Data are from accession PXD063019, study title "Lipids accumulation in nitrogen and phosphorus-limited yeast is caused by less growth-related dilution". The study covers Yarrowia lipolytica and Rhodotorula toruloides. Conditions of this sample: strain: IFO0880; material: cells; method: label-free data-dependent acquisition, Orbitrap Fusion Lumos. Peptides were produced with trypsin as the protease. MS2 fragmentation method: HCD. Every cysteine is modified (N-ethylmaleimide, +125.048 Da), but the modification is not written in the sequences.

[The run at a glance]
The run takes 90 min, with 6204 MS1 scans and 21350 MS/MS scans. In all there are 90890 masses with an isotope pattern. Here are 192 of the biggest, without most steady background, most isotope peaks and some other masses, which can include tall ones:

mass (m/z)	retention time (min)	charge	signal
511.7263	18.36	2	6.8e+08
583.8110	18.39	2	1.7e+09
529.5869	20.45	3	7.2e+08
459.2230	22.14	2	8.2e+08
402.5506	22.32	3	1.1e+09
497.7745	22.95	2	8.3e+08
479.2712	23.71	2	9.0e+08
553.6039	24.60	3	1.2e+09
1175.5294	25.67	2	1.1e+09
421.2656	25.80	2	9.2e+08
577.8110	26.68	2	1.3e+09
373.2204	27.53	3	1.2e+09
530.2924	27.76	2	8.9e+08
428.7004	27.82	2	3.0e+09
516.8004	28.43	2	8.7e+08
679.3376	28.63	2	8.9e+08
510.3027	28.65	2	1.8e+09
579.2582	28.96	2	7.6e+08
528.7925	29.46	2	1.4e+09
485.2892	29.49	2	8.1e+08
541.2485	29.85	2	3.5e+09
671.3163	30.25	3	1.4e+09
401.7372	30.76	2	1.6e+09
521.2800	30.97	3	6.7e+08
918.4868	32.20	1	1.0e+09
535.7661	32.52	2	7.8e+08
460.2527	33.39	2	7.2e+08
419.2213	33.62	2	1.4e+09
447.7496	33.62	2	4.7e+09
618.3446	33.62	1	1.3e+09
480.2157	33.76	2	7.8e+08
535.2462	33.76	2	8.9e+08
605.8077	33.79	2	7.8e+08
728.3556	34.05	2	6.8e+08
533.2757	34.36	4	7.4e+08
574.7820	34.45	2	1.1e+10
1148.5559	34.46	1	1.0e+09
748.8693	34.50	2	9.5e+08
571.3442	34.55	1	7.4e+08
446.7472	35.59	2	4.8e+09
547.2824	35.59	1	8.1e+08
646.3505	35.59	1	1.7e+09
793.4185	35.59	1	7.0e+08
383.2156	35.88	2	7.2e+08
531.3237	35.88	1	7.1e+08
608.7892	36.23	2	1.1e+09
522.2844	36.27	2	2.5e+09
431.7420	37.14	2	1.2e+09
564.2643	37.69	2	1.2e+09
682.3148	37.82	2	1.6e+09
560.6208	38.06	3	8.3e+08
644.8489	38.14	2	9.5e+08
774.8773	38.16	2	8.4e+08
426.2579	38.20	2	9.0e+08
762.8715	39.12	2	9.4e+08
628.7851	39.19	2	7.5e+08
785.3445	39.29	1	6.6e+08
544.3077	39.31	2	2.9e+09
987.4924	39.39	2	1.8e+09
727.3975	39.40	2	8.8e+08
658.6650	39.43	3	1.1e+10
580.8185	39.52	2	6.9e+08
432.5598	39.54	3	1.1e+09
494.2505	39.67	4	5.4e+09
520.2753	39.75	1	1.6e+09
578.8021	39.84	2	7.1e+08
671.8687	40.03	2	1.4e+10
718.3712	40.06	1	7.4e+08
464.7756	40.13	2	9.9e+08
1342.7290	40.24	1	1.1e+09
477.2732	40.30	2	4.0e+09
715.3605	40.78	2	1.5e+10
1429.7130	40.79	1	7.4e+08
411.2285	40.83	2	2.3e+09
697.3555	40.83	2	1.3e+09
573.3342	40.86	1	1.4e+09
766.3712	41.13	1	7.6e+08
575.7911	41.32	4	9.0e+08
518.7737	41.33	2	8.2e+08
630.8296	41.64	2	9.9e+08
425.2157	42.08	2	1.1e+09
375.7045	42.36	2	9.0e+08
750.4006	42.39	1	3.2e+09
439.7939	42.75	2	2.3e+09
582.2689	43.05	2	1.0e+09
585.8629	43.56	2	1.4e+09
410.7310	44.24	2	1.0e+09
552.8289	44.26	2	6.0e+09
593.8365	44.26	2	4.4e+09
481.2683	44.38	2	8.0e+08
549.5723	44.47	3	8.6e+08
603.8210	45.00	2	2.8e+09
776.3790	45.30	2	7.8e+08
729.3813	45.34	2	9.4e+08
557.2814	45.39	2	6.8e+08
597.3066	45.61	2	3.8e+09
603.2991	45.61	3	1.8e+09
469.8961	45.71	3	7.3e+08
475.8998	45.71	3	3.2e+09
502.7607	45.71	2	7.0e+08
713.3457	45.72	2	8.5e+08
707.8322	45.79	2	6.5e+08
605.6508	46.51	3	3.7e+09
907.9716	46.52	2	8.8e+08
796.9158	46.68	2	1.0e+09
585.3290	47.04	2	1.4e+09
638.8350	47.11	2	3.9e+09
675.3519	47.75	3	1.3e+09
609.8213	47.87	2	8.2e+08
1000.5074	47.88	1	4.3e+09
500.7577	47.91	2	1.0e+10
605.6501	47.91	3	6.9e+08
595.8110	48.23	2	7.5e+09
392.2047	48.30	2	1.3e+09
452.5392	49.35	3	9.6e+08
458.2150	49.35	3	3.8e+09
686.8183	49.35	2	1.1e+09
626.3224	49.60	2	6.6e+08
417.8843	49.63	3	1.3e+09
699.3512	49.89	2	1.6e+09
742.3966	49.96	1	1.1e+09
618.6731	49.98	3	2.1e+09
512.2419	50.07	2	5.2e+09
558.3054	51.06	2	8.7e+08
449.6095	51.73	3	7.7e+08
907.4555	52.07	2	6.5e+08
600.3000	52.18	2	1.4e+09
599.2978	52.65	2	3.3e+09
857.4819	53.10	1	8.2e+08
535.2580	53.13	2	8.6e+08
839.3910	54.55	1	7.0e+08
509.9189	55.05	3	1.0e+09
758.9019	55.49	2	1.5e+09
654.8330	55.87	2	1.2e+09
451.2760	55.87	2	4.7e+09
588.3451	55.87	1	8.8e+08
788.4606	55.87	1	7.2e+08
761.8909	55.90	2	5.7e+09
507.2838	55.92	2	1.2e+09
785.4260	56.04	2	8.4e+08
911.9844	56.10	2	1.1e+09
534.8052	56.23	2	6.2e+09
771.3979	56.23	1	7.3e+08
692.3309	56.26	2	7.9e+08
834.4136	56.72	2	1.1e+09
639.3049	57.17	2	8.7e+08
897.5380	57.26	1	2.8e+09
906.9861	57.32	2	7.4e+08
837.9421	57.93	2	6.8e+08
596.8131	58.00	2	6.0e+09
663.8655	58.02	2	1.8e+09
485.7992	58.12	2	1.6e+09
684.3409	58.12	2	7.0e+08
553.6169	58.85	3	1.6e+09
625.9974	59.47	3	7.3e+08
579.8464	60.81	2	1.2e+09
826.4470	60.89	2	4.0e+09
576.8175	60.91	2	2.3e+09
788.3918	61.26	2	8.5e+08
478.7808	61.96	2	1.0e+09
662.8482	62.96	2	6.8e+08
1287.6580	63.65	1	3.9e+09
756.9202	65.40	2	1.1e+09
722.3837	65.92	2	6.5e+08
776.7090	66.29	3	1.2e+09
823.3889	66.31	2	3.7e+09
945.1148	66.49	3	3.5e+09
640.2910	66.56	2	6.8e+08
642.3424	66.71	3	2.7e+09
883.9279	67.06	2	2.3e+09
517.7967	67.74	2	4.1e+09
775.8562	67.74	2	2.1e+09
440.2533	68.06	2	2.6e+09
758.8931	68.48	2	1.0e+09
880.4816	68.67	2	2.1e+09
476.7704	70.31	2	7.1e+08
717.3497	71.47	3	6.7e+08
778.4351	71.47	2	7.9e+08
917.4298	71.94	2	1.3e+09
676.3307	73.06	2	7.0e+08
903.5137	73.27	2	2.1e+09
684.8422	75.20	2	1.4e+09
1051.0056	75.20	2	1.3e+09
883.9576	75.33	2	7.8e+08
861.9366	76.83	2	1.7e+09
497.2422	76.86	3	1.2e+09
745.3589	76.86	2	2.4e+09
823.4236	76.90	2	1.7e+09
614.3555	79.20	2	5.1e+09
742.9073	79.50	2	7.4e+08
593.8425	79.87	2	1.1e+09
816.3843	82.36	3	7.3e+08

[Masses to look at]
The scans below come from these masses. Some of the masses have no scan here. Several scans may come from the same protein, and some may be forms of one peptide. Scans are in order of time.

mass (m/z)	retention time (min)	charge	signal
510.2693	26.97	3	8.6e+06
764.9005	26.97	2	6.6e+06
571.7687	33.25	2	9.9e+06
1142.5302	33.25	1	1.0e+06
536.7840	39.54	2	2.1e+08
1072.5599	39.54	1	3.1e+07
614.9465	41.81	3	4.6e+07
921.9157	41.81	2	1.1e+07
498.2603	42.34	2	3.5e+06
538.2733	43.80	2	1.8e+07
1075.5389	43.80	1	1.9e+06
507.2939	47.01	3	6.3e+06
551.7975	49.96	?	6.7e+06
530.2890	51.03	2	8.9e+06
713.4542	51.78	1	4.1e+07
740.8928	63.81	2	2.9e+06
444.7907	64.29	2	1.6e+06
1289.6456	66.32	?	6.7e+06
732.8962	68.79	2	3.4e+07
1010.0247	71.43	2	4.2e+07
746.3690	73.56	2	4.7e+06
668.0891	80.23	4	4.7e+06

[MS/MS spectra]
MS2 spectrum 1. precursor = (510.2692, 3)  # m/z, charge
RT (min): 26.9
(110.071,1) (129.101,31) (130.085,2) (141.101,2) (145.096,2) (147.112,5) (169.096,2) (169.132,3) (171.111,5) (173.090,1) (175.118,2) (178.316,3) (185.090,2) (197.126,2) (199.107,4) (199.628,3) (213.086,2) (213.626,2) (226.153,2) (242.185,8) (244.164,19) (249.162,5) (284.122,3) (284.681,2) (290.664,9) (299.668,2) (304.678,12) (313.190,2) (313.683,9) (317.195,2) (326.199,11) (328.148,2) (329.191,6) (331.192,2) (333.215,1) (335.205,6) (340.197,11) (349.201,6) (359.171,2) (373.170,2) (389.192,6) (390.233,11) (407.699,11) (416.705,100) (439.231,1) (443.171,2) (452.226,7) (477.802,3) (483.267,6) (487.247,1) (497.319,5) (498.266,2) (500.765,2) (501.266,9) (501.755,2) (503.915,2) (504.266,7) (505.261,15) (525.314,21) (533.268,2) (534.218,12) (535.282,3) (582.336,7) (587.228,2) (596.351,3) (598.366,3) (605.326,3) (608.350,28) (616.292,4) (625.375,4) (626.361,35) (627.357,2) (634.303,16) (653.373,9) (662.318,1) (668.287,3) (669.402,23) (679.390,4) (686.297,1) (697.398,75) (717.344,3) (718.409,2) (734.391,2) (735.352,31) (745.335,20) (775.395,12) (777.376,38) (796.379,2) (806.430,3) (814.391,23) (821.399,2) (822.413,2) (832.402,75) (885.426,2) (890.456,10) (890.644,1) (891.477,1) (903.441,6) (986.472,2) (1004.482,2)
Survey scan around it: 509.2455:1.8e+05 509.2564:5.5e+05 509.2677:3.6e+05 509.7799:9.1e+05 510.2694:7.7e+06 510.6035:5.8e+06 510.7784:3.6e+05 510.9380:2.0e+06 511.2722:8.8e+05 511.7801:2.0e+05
Proposed sequence: TRAPVTAPTEN[+0.9840]GSVK - 0.99
From: Uncharacterized protein (AAT19DRAFT_14581, A0A2T0A882)
Assignments: 416.71 = y8^2+ | 832.40 = y8 | 697.40 = b7 | 626.36 = b6 | 735.35 = y7 | 129.10 = y1-H2O | 608.35 = b6-H2O | 814.39 = y8-H2O | 669.40 = a7 | 525.31 = b5 | 634.30 = y6 | 505.26 = y5 | 304.68 = b6-H2O^2+ | 340.20 = b7-H2O^2+ | 407.70 = y8-H2O^2+ | 390.23 = y4 | 313.68 = b6^2+ | 504.27 = p-H2O^3+ | 452.23 = y9^2+ | 329.19 = b3 | 903.44 = y9 | 349.20 = b7^2+ | 171.11 = internal PT-CO | 497.32 = a5 | 147.11 = y1 | 199.11 = internal PT | 616.29 = y6-H2O | 679.39 = b7-H2O | 169.13 = internal PV-CO | 598.37 = a6 | 717.34 = y7-H2O | 130.09 = y1-NH3 | 328.15 = internal PTE | 145.10 = internal TA-CO | 213.63 = b4^2+ | 359.17 = y7-H2O^2+ | 885.43 = y9-H2O | 141.10 = internal AP-CO | 169.10 = internal AP | 1004.48 = y10 | 587.23 = internal PTEN[+0.9840]GS | 197.13 = internal PV | 986.47 = y10-H2O | 487.25 = y5-H2O | 173.09 = internal TA | 333.22 = y3

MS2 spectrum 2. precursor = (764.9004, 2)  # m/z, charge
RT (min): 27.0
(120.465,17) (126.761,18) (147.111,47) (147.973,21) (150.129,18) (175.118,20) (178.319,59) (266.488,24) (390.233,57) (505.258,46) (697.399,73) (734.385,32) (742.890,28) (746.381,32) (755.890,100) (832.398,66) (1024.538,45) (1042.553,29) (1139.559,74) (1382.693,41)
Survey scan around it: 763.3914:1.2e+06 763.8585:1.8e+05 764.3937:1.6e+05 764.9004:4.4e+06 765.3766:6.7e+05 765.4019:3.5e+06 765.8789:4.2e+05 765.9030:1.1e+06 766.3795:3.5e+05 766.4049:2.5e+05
The same neutral mass as scan 1, in a different charge state and at about the same time. Recurring here: that scan's b7, y1, y4, y5 and y8.
Proposed sequence: TRAPVTAPTEN[+0.9840]GSVK - 0.90
From: Uncharacterized protein (AAT19DRAFT_14581, A0A2T0A882)
Assignments: 755.89 = p-H2O^2+ | 1139.56 = b11 | 697.40 = b7 | 832.40 = y8 | 390.23 = y4 | 147.11 = y1 | 505.26 = y5 | 1024.54 = b10 | 1382.69 = b14

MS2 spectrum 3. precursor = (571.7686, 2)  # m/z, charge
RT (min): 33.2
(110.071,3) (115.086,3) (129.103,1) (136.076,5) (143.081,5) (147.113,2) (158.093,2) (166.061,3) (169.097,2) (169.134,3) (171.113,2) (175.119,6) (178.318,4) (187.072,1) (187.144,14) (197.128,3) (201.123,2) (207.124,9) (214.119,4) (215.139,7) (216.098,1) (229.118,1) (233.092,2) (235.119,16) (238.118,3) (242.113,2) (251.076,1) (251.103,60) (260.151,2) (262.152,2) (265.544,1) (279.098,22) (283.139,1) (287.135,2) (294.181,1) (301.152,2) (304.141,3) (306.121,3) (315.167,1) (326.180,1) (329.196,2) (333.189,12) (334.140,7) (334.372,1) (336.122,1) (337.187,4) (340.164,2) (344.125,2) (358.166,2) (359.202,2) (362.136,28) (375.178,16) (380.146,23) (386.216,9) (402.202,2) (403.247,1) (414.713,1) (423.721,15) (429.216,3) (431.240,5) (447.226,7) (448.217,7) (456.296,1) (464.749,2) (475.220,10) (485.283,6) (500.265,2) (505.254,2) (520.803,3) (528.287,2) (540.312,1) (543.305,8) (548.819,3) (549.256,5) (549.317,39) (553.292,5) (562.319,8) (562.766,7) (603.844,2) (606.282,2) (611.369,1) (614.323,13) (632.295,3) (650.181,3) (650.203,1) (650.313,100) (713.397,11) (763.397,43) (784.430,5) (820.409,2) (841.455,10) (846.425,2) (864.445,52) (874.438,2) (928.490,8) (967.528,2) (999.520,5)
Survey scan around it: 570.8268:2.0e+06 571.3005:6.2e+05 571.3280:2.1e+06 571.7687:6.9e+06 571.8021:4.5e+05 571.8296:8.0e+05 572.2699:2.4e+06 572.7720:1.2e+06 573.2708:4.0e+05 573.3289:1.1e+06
Proposed sequence: DYTITTDASR - 0.99
From: BY PROTMAP: gi|342319386|gb|EGU11335.1| Cytoplasmic dynein intermediate chain [Rhodotorula glutinis ATCC 204091] (FGENESH: predicted gene_1.337, A0A0K3CBG0)
Assignments: 650.31 = y6 | 251.10 = a2 | 864.45 = y8 | 763.40 = y7 | 362.14 = b3-H2O | 380.15 = b3 | 279.10 = b2 | 423.72 = y8-H2O^2+ | 187.14 = internal TI-CO | 333.19 = y3 | 475.22 = b4-H2O | 562.77 = p-H2O^2+ | 448.22 = y4 | 215.14 = internal TI | 175.12 = y1 | 136.08 = immonium Y | 197.13 = internal TI-H2O | 632.30 = y6-H2O | 505.25 = y9-H2O^2+ | 262.15 = y2 | 158.09 = y1-NH3 | 187.07 = internal DA

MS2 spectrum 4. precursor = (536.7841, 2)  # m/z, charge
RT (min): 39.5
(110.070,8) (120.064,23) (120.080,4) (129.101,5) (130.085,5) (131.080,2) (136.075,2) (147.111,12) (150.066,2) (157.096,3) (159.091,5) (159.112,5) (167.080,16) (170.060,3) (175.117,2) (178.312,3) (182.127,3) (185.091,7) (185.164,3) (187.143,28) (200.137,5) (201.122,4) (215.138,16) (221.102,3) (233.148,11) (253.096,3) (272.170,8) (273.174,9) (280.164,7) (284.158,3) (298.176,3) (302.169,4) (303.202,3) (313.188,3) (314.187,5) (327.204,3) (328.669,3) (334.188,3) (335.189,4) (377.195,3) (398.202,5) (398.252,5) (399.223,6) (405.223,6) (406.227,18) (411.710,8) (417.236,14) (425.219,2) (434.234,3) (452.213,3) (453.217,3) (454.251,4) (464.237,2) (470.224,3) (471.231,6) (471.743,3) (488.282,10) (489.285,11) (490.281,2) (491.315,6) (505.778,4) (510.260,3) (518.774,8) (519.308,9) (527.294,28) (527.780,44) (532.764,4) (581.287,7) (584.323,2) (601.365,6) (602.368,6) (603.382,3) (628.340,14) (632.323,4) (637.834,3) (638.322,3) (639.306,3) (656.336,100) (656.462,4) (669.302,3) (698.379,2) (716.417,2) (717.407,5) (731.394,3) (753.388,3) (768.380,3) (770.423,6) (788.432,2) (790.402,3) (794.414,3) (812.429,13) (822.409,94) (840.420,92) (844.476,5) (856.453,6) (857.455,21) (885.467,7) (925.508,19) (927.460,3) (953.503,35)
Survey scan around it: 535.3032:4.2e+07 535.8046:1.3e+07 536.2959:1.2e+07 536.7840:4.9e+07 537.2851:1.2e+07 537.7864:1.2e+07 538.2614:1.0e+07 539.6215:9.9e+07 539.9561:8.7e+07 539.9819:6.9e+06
Proposed sequence: RGIAEEPSLT - 0.99
From: RHTO0S09e03862g1_1 (FGENESH: predicted gene_11.186, A0A061B4J3)
Assignments: 656.34 = b6 | 822.41 = b8-H2O | 840.42 = b8 | 527.78 = p-H2O^2+ | 953.50 = b9 | 527.29 = b5 | 120.06 = y1 | 925.51 = a9 | 215.14 = y2-H2O | 167.08 = internal PS-H2O | 628.34 = a6 | 417.24 = y4 | 812.43 = a8 | 233.15 = y2 | 411.71 = b8-H2O^2+ | 280.16 = internal PSL-H2O | 185.09 = internal PS | 399.22 = y4-H2O | 398.25 = b4 | 302.17 = y3-H2O | 201.12 = internal SL | 298.18 = internal PSL | 753.39 = b7 | 157.10 = internal PS-CO | 377.20 = b7^2+ | 638.32 = b6-H2O | 639.31 = b6-NH3 | 328.67 = b6^2+ | 510.26 = b5-NH3

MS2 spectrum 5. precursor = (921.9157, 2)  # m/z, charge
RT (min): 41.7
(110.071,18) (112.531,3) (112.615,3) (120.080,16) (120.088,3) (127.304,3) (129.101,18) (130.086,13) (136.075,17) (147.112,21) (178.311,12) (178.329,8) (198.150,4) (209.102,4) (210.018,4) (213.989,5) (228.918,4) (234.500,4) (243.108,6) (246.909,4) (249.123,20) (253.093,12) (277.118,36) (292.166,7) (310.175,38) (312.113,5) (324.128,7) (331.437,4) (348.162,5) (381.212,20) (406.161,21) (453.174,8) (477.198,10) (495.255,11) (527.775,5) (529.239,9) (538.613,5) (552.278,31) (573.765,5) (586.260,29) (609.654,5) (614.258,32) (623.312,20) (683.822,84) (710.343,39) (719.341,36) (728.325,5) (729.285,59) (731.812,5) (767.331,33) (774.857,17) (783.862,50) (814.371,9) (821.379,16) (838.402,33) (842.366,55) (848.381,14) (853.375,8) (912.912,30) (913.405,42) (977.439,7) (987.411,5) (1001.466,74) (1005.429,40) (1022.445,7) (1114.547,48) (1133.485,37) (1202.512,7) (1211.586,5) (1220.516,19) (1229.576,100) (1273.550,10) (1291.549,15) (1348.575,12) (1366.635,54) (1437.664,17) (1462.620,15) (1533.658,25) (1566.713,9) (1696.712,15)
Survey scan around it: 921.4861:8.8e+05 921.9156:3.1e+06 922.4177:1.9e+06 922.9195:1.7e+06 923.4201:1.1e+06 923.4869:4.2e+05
Proposed sequence: FEEAHDLYQSAGNAYK - 0.99
From: RHTO0S09e03862g1_1 (FGENESH: predicted gene_11.186, A0A061B4J3)
Assignments: 1229.58 = y11 | 683.82 = y12^2+ | 1001.47 = y9 | 729.29 = b6 | 842.37 = b7 | 1366.64 = y12 | 783.86 = y14^2+ | 1114.55 = y10 | 913.41 = p-NH3^2+ | 1005.43 = b8 | 710.34 = y7 | 310.18 = y2 | 1133.49 = b9 | 277.12 = b2 | 719.34 = y13^2+ | 838.40 = y8 | 767.33 = b14^2+ | 614.26 = b5 | 552.28 = y5 | 912.91 = p-H2O^2+ | 586.26 = a5 | 1533.66 = b14 | 406.16 = b3 | 147.11 = y1 | 623.31 = y6 | 249.12 = a2 | 381.21 = y3 | 1220.52 = b10 | 110.07 = immonium H | 129.10 = y1-H2O | 136.08 = immonium Y | 774.86 = y14-H2O^2+ | 1437.66 = y13 | 120.08 = immonium F | 821.38 = y8-NH3 | 1696.71 = b15 | 1462.62 = b13 | 1291.55 = b11 | 848.38 = y15^2+ | 130.09 = y1-NH3 | 1348.58 = b12 | 253.09 = internal HD | 495.26 = y4 | 1273.55 = b11-H2O | 477.20 = b4 | 814.37 = a7 | 1566.71 = y14 | 529.24 = internal HDLY | 453.17 = internal EAHD | 1202.51 = b10-H2O | 324.13 = internal AHD | 292.17 = y2-H2O | 977.44 = a8 | 243.11 = internal AGN | 987.41 = b8-H2O | 731.81 = b13^2+ | 209.10 = internal AH

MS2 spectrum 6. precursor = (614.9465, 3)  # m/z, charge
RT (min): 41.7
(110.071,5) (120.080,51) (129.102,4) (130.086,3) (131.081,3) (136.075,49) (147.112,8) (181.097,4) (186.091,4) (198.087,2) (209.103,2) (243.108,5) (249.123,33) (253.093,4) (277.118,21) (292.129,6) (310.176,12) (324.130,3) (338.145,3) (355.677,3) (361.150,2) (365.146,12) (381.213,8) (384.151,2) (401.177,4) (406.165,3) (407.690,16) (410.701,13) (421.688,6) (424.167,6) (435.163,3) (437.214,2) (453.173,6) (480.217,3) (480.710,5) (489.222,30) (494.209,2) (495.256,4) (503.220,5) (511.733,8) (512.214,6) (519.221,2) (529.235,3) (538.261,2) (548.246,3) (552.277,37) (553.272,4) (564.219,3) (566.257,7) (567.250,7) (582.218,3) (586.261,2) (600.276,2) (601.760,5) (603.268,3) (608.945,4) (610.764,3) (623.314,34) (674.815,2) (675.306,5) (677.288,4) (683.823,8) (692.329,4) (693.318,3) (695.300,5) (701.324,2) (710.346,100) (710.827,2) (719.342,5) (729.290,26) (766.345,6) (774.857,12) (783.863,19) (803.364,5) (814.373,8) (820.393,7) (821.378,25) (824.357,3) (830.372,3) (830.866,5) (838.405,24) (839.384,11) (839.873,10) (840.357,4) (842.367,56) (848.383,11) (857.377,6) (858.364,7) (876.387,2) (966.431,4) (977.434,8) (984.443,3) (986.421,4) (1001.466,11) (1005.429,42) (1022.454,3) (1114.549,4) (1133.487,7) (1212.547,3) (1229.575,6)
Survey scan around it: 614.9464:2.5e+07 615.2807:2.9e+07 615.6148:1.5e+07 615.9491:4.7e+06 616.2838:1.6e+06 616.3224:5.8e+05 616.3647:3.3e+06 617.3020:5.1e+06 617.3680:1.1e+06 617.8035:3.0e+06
Same neutral mass as scan 5, at another charge and at about the same time. The peaks in common include that scan's y8, y9, y10, y11, y12^2+, y13^2+, y14^2+ and y15^2+.
Proposed sequence: FEEAHDLYQSAGNAYK - 0.99
From: RHTO0S09e03862g1_1 (FGENESH: predicted gene_11.186, A0A061B4J3)
Assignments: 710.35 = y7 | 842.37 = b7 | 120.08 = immonium F | 136.08 = immonium Y | 1005.43 = b8 | 552.28 = y5 | 623.31 = y6 | 249.12 = a2 | 729.29 = b6 | 821.38 = y8-NH3 | 838.41 = y8 | 277.12 = b2 | 783.86 = y14^2+ | 410.70 = y8-H2O^2+ | 310.18 = y2 | 365.15 = b6^2+ | 774.86 = y14-H2O^2+ | 839.38 = y15-H2O^2+ | 1001.47 = y9 | 848.38 = y15^2+ | 683.82 = y12^2+ | 814.37 = a7 | 381.21 = y3 | 147.11 = y1 | 977.43 = a8 | 820.39 = y8-H2O | 567.25 = b9^2+ | 1133.49 = b9 | 421.69 = b7^2+ | 292.13 = internal YQ | 453.17 = internal EAHD | 1229.58 = y11 | 110.07 = immonium H | 503.22 = b8^2+ | 601.76 = b10-H2O^2+ | 675.31 = y12-NH3^2+ | 243.11 = internal AGN | 719.34 = y13^2+ | 253.09 = internal HD | 495.26 = y4 | 840.36 = b15-NH3^2+ | 692.33 = y7-H2O | 1114.55 = y10 | 129.10 = y1-H2O | 608.95 = p-H2O^3+ | 984.44 = y9-NH3 | 338.15 = internal EAH | 130.09 = y1-NH3 | 406.17 = b3 | 824.36 = b7-H2O | 610.76 = b10^2+ | 324.13 = internal AHD | 693.32 = y7-NH3 | 1212.55 = y11-NH3 | 355.68 = y7^2+ | 710.83 = y13-NH3^2+ | 674.82 = y12-H2O^2+ | 437.21 = internal AHDL | 494.21 = b8-H2O^2+ | 209.10 = internal AH

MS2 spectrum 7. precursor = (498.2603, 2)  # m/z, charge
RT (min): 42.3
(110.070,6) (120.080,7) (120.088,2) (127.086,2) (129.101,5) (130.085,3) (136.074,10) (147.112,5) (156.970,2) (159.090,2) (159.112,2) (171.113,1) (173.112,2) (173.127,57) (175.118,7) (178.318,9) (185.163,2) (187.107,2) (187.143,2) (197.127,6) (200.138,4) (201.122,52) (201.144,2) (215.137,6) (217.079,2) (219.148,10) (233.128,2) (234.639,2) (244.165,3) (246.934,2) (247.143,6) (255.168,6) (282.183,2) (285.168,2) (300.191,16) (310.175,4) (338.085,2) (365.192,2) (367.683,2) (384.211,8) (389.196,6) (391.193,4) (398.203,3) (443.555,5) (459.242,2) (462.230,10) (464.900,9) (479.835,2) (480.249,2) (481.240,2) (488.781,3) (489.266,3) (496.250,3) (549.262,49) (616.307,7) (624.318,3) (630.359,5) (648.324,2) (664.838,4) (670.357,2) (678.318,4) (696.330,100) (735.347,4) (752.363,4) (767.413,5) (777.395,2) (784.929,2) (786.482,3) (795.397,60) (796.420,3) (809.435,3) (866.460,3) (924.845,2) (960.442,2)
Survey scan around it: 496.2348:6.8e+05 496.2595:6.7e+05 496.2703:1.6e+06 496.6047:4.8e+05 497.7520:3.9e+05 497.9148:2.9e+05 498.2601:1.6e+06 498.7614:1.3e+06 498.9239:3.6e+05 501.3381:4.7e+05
Proposed sequence: SLVFSASER - 0.99
From: RHTO0S01e11320g1_1 (RHTO0S_01e11320g, A0A061AFT5)
Assignments: 696.33 = y6 | 795.40 = y7 | 173.13 = a2 | 201.12 = b2 | 549.26 = y5 | 300.19 = b3 | 462.23 = y4 | 219.15 = internal VF-CO | 175.12 = y1 | 120.08 = immonium F | 389.20 = y7-H2O^2+ | 247.14 = internal VF | 391.19 = y3 | 678.32 = y6-H2O | 398.20 = y7^2+ | 777.40 = y7-H2O | 282.18 = b3-H2O | 217.08 = internal SE

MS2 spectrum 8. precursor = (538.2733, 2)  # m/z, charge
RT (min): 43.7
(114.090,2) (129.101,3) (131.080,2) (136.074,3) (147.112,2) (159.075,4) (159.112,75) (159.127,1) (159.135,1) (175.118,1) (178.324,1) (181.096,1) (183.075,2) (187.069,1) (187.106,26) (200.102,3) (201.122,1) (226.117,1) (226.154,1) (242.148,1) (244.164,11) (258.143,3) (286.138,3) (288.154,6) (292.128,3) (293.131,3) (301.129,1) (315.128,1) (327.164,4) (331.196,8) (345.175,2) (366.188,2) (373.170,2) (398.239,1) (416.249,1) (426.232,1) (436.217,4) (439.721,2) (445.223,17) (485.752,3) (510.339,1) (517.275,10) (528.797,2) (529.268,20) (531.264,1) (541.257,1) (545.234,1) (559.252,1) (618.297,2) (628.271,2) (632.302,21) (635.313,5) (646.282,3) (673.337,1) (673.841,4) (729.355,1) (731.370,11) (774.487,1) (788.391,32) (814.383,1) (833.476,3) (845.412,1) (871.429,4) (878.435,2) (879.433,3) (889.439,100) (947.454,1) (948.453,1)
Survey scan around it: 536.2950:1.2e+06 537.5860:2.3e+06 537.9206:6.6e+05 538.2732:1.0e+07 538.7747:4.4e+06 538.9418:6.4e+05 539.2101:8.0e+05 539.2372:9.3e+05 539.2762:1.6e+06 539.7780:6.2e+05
Proposed sequence: SVTGVDWSPK - 0.99
From: BY PROTMAP: gi|342319386|gb|EGU11335.1| Cytoplasmic dynein intermediate chain [Rhodotorula glutinis ATCC 204091] (FGENESH: predicted gene_1.337, A0A0K3CBG0)
Assignments: 889.44 = y8 | 159.11 = a2 | 788.39 = y7 | 187.11 = b2 | 632.30 = y5 | 529.27 = p-H2O^2+ | 445.22 = y8^2+ | 731.37 = y6 | 244.16 = y2 | 517.28 = y4 | 331.20 = y3 | 288.15 = b3 | 871.43 = y8-H2O | 159.08 = internal TG | 327.16 = b4-H2O | 436.22 = y8-H2O^2+ | 485.75 = y9-H2O^2+ | 129.10 = y1-H2O | 258.14 = internal VTG | 373.17 = internal TGVD | 147.11 = y1 | 366.19 = y6^2+ | 345.18 = b4 | 131.08 = internal TG-CO | 426.23 = b5-H2O | 226.15 = y2-H2O | 541.26 = b6-H2O | 201.12 = internal VT

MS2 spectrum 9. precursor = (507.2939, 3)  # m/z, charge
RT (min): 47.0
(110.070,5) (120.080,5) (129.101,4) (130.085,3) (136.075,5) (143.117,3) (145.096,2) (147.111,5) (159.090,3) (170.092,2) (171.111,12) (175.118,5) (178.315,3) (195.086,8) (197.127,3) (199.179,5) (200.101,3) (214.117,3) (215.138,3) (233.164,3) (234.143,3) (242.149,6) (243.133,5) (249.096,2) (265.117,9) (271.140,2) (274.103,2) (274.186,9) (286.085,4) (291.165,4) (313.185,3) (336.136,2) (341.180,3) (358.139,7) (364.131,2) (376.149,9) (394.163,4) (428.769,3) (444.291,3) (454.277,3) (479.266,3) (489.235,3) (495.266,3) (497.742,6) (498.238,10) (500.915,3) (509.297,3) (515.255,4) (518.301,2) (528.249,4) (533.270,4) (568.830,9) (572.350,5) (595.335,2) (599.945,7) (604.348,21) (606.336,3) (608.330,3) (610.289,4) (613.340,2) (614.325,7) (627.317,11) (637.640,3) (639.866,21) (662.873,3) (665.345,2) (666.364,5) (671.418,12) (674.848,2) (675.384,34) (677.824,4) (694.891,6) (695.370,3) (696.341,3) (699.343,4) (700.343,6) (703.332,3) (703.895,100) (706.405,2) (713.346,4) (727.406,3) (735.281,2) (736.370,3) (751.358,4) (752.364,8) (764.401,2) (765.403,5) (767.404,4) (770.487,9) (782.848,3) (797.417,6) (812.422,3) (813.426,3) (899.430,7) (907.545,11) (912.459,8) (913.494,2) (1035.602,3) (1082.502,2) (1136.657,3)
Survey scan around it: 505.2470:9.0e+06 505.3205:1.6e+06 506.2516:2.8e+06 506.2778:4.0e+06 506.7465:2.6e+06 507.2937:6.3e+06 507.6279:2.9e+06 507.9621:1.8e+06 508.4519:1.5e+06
Proposed sequence: IGAAATQHVVQGLVR - 0.99
From: WD40-repeat-containing domain protein (AAT19DRAFT_14495, A0A2T0A7Y7)
Assignments: 703.90 = y14^2+ | 675.38 = y13^2+ | 639.87 = y12^2+ | 604.35 = y11^2+ | 171.11 = b2 | 671.42 = y6 | 907.55 = y8 | 770.49 = y7 | 568.83 = y10^2+ | 274.19 = y2 | 694.89 = y14-H2O^2+ | 242.15 = b3 | 110.07 = immonium H | 175.12 = y1 | 572.35 = y5 | 444.29 = y4 | 143.12 = a2 | 454.28 = y8^2+ | 313.19 = b4 | 1136.66 = y10 | 1035.60 = y9 | 214.12 = internal AAA | 200.10 = internal GAA | 518.30 = y9^2+ | 271.14 = internal GAAA
Another precursor seems to contribute: GHVNVVVIGHVDSGK (3+, m/z 506.28): 147.11 = y1 | 195.09 = b2 | 291.17 = y3 | 606.34 = b6 | 699.34 = y7 | 812.42 = y8

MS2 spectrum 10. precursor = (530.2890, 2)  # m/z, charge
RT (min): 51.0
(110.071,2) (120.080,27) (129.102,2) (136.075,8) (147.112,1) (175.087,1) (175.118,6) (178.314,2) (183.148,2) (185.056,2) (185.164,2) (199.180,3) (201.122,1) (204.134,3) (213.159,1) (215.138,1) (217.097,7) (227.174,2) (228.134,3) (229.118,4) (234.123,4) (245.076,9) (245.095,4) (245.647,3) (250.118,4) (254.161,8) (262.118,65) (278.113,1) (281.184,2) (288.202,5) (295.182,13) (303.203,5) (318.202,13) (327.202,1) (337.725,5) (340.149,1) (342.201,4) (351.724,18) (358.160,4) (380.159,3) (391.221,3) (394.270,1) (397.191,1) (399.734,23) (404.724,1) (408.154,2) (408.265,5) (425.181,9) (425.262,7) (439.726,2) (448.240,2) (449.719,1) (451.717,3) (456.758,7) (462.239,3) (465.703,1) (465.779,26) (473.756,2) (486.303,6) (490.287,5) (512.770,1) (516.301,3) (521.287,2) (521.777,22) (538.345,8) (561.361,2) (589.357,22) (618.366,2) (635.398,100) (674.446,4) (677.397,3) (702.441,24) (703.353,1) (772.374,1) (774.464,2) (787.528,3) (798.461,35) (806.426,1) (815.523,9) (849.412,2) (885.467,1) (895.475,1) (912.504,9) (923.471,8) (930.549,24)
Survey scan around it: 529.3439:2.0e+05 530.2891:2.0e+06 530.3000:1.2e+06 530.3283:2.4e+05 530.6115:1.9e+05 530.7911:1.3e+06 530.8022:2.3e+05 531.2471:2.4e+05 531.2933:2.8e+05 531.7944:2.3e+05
Proposed sequence: FNYPLHIR - 0.99
From: Alpha-mannosidase (FGENESH: predicted gene_17.6, A0A0K3CRH4)
Assignments: 635.40 = y5 | 262.12 = b2 | 798.46 = y6 | 120.08 = immonium F | 399.73 = y6^2+ | 521.78 = p-NH3^2+ | 318.20 = y5^2+ | 912.50 = y7 | 425.18 = b3 | 538.35 = y4 | 136.08 = immonium Y | 425.26 = y3 | 456.76 = y7^2+ | 175.12 = y1 | 288.20 = y2 | 234.12 = a2 | 250.12 = internal NY-CO | 245.10 = b2-NH3 | 391.22 = y6-NH3^2+ | 110.07 = immonium H | 618.37 = y5-NH3 | 448.24 = y7-NH3^2+ | 408.15 = b3-NH3 | 521.29 = p-H2O^2+ | 885.47 = b7 | 397.19 = a3 | 772.37 = b6 | 895.48 = y7-NH3 | 278.11 = internal NY

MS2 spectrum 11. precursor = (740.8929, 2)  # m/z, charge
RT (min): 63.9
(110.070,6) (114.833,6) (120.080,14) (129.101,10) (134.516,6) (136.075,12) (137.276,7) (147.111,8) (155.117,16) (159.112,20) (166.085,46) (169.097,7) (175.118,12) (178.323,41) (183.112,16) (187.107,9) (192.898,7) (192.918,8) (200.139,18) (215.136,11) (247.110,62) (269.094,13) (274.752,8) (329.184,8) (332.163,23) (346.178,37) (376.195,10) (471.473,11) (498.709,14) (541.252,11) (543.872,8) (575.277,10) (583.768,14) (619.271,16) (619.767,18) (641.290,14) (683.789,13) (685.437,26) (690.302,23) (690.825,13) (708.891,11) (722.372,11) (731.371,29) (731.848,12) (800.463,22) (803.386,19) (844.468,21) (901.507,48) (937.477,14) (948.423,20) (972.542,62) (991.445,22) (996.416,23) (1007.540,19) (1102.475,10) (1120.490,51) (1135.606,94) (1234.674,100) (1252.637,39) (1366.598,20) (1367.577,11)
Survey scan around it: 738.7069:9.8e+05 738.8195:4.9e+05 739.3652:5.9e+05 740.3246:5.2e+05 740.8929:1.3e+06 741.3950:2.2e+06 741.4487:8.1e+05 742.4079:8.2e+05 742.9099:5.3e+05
Proposed sequence: VM[+15.9949]VYATDGLQLVR - 0.99
From: WD40-repeat-containing domain protein (AAT19DRAFT_14495, A0A2T0A7Y7)
Assignments: 1234.67 = y11 | 1135.61 = y10 | 972.54 = y9 | 247.11 = b2 | 901.51 = y8 | 346.18 = b3 | 685.44 = y6 | 800.46 = y7 | 183.11 = b2-CH4SO | 175.12 = y1 | 136.08 = immonium Y | 708.89 = p-CH4SO^2+

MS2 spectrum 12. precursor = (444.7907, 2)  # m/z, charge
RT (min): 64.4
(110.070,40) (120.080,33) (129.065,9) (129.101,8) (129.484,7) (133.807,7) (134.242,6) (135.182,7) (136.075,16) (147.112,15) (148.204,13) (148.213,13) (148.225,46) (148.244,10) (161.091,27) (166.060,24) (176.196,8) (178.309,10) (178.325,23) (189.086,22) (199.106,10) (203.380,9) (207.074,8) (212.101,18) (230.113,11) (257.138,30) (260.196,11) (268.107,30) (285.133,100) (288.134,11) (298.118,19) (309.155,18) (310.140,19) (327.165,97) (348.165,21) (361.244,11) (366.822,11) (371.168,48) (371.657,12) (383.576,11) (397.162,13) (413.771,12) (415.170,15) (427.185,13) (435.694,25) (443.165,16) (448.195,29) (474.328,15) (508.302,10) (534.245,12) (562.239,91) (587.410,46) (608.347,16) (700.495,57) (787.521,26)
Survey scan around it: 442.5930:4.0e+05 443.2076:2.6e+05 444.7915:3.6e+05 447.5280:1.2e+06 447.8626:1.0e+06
Proposed sequence: TSLLLTIK - 0.99
From: RHTO0S09e03862g1_1 (FGENESH: predicted gene_11.186, A0A061B4J3)
Assignments: 700.50 = y6 | 587.41 = y5 | 161.09 = a2 | 787.52 = y7 | 189.09 = b2 | 474.33 = y4 | 147.11 = y1 | 260.20 = y2 | 361.24 = y3 | 129.10 = y1-H2O

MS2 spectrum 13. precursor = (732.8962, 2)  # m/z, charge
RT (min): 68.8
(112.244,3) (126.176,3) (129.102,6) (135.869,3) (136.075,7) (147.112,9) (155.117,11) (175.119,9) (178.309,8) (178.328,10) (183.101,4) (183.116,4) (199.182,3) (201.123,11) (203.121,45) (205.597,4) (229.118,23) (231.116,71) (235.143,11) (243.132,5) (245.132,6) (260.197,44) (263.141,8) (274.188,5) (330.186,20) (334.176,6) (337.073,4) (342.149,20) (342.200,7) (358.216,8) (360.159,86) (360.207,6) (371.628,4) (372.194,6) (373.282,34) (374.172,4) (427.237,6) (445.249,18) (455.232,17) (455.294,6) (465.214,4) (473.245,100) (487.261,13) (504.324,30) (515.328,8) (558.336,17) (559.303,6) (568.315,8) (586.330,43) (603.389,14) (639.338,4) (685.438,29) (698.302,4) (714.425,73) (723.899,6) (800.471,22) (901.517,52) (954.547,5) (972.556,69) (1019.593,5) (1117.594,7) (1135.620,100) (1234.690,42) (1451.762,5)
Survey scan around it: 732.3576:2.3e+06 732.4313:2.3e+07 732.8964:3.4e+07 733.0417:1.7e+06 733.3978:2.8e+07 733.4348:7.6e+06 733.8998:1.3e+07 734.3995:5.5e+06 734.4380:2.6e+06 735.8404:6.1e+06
Relative to scan 11, this peptide measures about 15.99 Da lighter. Shared peaks include scan 11's y1, y6, y7, y8, y9, y10 and y11. Moved by the same mass: scan 11's b2 to 231.12, b3 to 330.19.
Proposed sequence: VMVYATDGLQLVR - 0.99
From: WD40-repeat-containing domain protein (AAT19DRAFT_14495, A0A2T0A7Y7)
Assignments: 1135.62 = y10 | 231.12 = b2 | 972.56 = y9 | 901.52 = y8 | 203.12 = a2 | 1234.69 = y11 | 685.44 = y6 | 800.47 = y7 | 330.19 = b3 | 235.14 = internal VY-CO | 175.12 = y1 | 515.33 = y4 | 263.14 = internal VY | 568.32 = y10^2+ | 1117.59 = y10-H2O | 136.08 = immonium Y | 334.18 = internal VYA | 559.30 = y10-H2O^2+ | 723.90 = p-H2O^2+ | 274.19 = y2 | 954.55 = y9-H2O

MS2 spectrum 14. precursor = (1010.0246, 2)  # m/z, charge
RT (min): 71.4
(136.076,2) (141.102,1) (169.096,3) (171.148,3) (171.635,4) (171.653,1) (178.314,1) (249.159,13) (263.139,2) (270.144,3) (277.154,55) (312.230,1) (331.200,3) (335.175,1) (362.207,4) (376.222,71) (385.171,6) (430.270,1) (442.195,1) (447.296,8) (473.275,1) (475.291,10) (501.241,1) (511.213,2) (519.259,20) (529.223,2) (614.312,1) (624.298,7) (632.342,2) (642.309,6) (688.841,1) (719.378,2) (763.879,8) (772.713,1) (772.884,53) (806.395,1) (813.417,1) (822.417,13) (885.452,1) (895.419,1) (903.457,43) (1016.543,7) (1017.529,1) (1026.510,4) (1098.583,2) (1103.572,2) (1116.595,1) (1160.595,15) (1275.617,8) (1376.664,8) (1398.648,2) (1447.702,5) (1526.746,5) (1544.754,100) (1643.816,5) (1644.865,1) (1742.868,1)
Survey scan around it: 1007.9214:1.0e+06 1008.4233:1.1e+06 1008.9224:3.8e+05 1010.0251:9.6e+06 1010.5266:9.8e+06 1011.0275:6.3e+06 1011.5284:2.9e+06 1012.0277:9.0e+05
Proposed sequence: IYVVPATDGSLPSSLPSGMK - 0.99
From: BY PROTMAP: gi|472581288|gb|EMS19032.1| phenylacetyl-CoA ligase [Rhodosporidium toruloides NP11] gi|647399913|emb|CDR44894.1| RHTO0S10e02696g1_1 [Rhodosporidium toruloides] (FGENESH: predicted gene_6.288, A0A0K3CG56)
Assignments: 1544.75 = y16 | 376.22 = b3 | 277.15 = b2 | 772.88 = y16^2+ | 903.46 = y9 | 519.26 = y5 | 1160.60 = y12 | 249.16 = a2 | 822.42 = y17^2+ | 475.29 = b4 | 1376.66 = y14 | 763.88 = y16-H2O^2+ | 447.30 = a4 | 1275.62 = y13 | 1016.54 = y10 | 385.17 = internal PATD | 1447.70 = y15 | 1643.82 = y17 | 1526.75 = y16-H2O | 362.21 = internal YVV | 270.14 = internal PAT | 169.10 = internal PA | 136.08 = immonium Y | 632.34 = y6 | 1103.57 = y11 | 529.22 = internal PATDGS | 1098.58 = b11-H2O | 719.38 = y7 | 263.14 = internal YV | 813.42 = y17-H2O^2+ | 141.10 = internal PA-CO | 806.40 = y8 | 1742.87 = y18 | 442.20 = internal PATDG | 335.18 = y3 | 1116.60 = b11 | 688.84 = y14^2+ | 885.45 = y9-H2O | 501.24 = y5-H2O

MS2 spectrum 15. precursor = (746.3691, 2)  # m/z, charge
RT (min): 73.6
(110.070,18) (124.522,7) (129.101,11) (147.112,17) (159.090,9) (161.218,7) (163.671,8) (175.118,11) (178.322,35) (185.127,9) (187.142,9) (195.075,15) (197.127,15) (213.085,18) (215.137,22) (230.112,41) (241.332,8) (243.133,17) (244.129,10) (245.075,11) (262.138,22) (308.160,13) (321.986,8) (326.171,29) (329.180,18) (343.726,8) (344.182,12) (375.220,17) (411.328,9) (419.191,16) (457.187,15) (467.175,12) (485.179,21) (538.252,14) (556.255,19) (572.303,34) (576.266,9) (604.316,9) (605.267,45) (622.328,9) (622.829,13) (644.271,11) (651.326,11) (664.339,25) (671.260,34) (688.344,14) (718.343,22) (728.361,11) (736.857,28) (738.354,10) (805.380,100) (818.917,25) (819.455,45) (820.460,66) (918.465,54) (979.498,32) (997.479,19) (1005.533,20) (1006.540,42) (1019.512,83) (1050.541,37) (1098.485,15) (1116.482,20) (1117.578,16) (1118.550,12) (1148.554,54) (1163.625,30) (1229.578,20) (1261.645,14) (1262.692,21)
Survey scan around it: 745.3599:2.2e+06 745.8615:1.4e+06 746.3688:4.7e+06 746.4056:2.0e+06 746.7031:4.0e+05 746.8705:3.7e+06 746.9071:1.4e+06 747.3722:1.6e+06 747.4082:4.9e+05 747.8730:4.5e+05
Proposed sequence: ETLETLSLWEDR - 0.99
From: BY PROTMAP: gi|472585696|gb|EMS23247.1| pH signal transduction protein [Rhodosporidium toruloides NP11] gi|647400617|emb|CDR46256.1| RHTO0S12e02124g1_1 [Rhodosporidium toruloides] (FGENESH: predicted gene_14.190, A0A0K3CMB2)
Assignments: 805.38 = y6 | 1019.51 = y8 | 1148.55 = y9 | 918.47 = y7 | 605.27 = y4 | 326.17 = b3-H2O | 718.34 = y5 | 556.26 = b5-H2O | 213.09 = b2-H2O | 419.19 = y3 | 1261.65 = y10 | 622.83 = y10-H2O^2+ isotope | 344.18 = b3 | 175.12 = y1 | 159.09 = immonium W | 622.33 = y10-H2O^2+
Another precursor seems to contribute: TQVLAGGLEITDFK (2+, m/z 746.40): 147.11 = y1 | 230.11 = b2 | 329.18 = b3 | 1050.54 = y10 | 1163.63 = y11 | 1262.69 = y12

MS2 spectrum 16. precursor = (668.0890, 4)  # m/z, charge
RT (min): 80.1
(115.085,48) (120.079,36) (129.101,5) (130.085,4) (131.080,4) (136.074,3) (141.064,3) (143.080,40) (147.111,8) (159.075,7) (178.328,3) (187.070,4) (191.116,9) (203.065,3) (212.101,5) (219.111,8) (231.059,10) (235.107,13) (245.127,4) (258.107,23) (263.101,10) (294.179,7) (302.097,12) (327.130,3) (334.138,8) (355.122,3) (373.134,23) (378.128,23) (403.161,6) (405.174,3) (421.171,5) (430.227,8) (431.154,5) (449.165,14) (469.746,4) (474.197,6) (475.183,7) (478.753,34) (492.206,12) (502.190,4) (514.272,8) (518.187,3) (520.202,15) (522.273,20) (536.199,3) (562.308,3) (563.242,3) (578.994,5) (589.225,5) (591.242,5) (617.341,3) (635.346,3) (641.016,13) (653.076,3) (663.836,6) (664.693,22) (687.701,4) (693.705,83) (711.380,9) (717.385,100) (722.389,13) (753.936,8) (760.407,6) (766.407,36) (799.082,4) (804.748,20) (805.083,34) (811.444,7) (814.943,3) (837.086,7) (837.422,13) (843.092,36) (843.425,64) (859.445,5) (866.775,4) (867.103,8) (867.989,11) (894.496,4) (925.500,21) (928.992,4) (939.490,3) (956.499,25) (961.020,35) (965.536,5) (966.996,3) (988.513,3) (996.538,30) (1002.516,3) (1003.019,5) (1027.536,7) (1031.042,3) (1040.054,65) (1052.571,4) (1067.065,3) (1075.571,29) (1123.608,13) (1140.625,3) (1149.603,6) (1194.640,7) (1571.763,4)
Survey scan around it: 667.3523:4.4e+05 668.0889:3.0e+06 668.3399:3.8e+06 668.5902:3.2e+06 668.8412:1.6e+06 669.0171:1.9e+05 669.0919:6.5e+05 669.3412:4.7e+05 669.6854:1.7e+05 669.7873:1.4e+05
Proposed sequence: AADDFASAADLDRPIIAPHSLPMFK - 0.99
From: WD40-repeat-containing domain protein (AAT19DRAFT_14495, A0A2T0A7Y7)
Assignments: 717.39 = y20^3+ | 693.71 = y19^3+ | 1040.05 = y19^2+ | 843.43 = y23^3+ isotope | 115.09 = a2 | 143.08 = b2 | 120.08 = immonium F | 843.09 = y23^3+ | 766.41 = y21^3+ | 961.02 = y17^2+ | 805.08 = y22^3+ isotope | 478.75 = y8^2+ | 996.54 = y18^2+ | 1075.57 = y20^2+ | 956.50 = y8 | 373.13 = b4 | 258.11 = b3 | 378.13 = internal DDF | 664.69 = y18^3+ | 925.50 = y16^2+ | 804.75 = y22^3+ | 522.27 = y4 | 520.20 = b5 | 449.17 = internal ADDF | 722.39 = y6 | 641.02 = y17^3+ | 235.11 = internal DF-CO | 492.21 = a5 | 302.10 = internal ADD | 867.99 = y15^2+ | 231.06 = internal DD | 263.10 = internal DF | 191.12 = internal FA-CO | 219.11 = internal FA | 514.27 = y9^2+ | 147.11 = y1 | 867.10 = y24^3+ isotope | 334.14 = internal DFA | 430.23 = y7^2+ | 753.94 = y13^2+ | 1027.54 = y9 | 811.44 = y14^2+ | 159.08 = internal AS | 294.18 = y2 | 663.84 = p-NH3^4+ | 859.45 = y7 | 421.17 = internal DFAS | 129.10 = y1-H2O | 578.99 = y15^3+ | 591.24 = b6 | 131.08 = internal AS-CO | 502.19 = b5-H2O | 187.07 = internal AD | 866.78 = y24^3+ | 469.75 = y8-H2O^2+ | 130.09 = y1-NH3 | 203.07 = internal DD-CO | 355.12 = b4-H2O | 141.06 = internal AS-H2O | 617.34 = y16^3+ | 1031.04 = y19-H2O^2+ | 1140.63 = y10 | 1067.07 = y20-NH3^2+ | 563.24 = a6

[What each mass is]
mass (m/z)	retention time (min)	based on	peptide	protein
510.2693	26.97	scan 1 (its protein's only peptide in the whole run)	TRAPVTAPTEN[+0.9840]GSVK	Uncharacterized protein (A0A2T0A882) (rests on one peptide)
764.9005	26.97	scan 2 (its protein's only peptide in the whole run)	TRAPVTAPTEN[+0.9840]GSVK	Uncharacterized protein (A0A2T0A882) (rests on one peptide)
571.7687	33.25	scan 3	DYTITTDASR	BY PROTMAP: gi|342319386|gb|EGU11335.1| Cytoplasmic dynein intermediate chain [Rhodotorula glutinis ATCC 204091] (A0A0K3CBG0)
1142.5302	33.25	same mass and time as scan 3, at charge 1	DYTITTDASR	BY PROTMAP: gi|342319386|gb|EGU11335.1| Cytoplasmic dynein intermediate chain [Rhodotorula glutinis ATCC 204091] (A0A0K3CBG0)
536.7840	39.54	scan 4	RGIAEEPSLT	RHTO0S09e03862g1_1 (A0A061B4J3)
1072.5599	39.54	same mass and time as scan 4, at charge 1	RGIAEEPSLT	RHTO0S09e03862g1_1 (A0A061B4J3)
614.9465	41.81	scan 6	FEEAHDLYQSAGNAYK	RHTO0S09e03862g1_1 (A0A061B4J3)
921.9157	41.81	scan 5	FEEAHDLYQSAGNAYK	RHTO0S09e03862g1_1 (A0A061B4J3)
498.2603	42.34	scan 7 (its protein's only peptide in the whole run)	SLVFSASER	RHTO0S01e11320g1_1 (A0A061AFT5) (rests on one peptide)
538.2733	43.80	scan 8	SVTGVDWSPK	BY PROTMAP: gi|342319386|gb|EGU11335.1| Cytoplasmic dynein intermediate chain [Rhodotorula glutinis ATCC 204091] (A0A0K3CBG0)
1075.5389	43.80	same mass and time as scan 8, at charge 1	SVTGVDWSPK	BY PROTMAP: gi|342319386|gb|EGU11335.1| Cytoplasmic dynein intermediate chain [Rhodotorula glutinis ATCC 204091] (A0A0K3CBG0)
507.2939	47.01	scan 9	IGAAATQHVVQGLVR	WD40-repeat-containing domain protein (A0A2T0A7Y7)
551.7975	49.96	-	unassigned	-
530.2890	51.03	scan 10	FNYPLHIR	Alpha-mannosidase (A0A0K3CRH4)
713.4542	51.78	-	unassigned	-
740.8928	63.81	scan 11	VM[+15.9949]VYATDGLQLVR	WD40-repeat-containing domain protein (A0A2T0A7Y7)
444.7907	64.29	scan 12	TSLLLTIK	RHTO0S09e03862g1_1 (A0A061B4J3)
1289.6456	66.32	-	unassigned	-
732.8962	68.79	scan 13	VMVYATDGLQLVR	WD40-repeat-containing domain protein (A0A2T0A7Y7)
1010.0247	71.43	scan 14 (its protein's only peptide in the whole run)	IYVVPATDGSLPSSLPSGMK	BY PROTMAP: gi|472581288|gb|EMS19032.1| phenylacetyl-CoA ligase [Rhodosporidium toruloides NP11] gi|647399913|emb|CDR44894.1| RHTO0S10e02696g1_1 [Rhodosporidium toruloides] (A0A0K3CG56) (rests on one peptide)
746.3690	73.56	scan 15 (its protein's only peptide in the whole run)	ETLETLSLWEDR	BY PROTMAP: gi|472585696|gb|EMS23247.1| pH signal transduction protein [Rhodosporidium toruloides NP11] gi|647400617|emb|CDR46256.1| RHTO0S12e02124g1_1 [Rhodosporidium toruloides] (A0A0K3CMB2) (rests on one peptide)
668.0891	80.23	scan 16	AADDFASAADLDRPIIAPHSLPMFK	WD40-repeat-containing domain protein (A0A2T0A7Y7)

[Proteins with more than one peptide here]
- Scans 3 and 8: 2 peptides of BY PROTMAP: gi|342319386|gb|EGU11335.1| Cytoplasmic dynein intermediate chain [Rhodotorula glutinis ATCC 204091] (FGENESH: predicted gene_1.337, A0A0K3CBG0). These scans cover residues 312-321 and 347-356 of its 744 residues.
- Scans 4, 5, 6 and 12: 3 peptides of RHTO0S09e03862g1_1 (FGENESH: predicted gene_11.186, A0A061B4J3). These scans cover residues 32-47 and 272-289 of its 289 residues.
- Scans 9, 11, 13 and 16: 3 peptides of WD40-repeat-containing domain protein (AAT19DRAFT_14495, A0A2T0A7Y7). These scans cover residues 419-431, 486-510 and 554-568 of its 621 residues.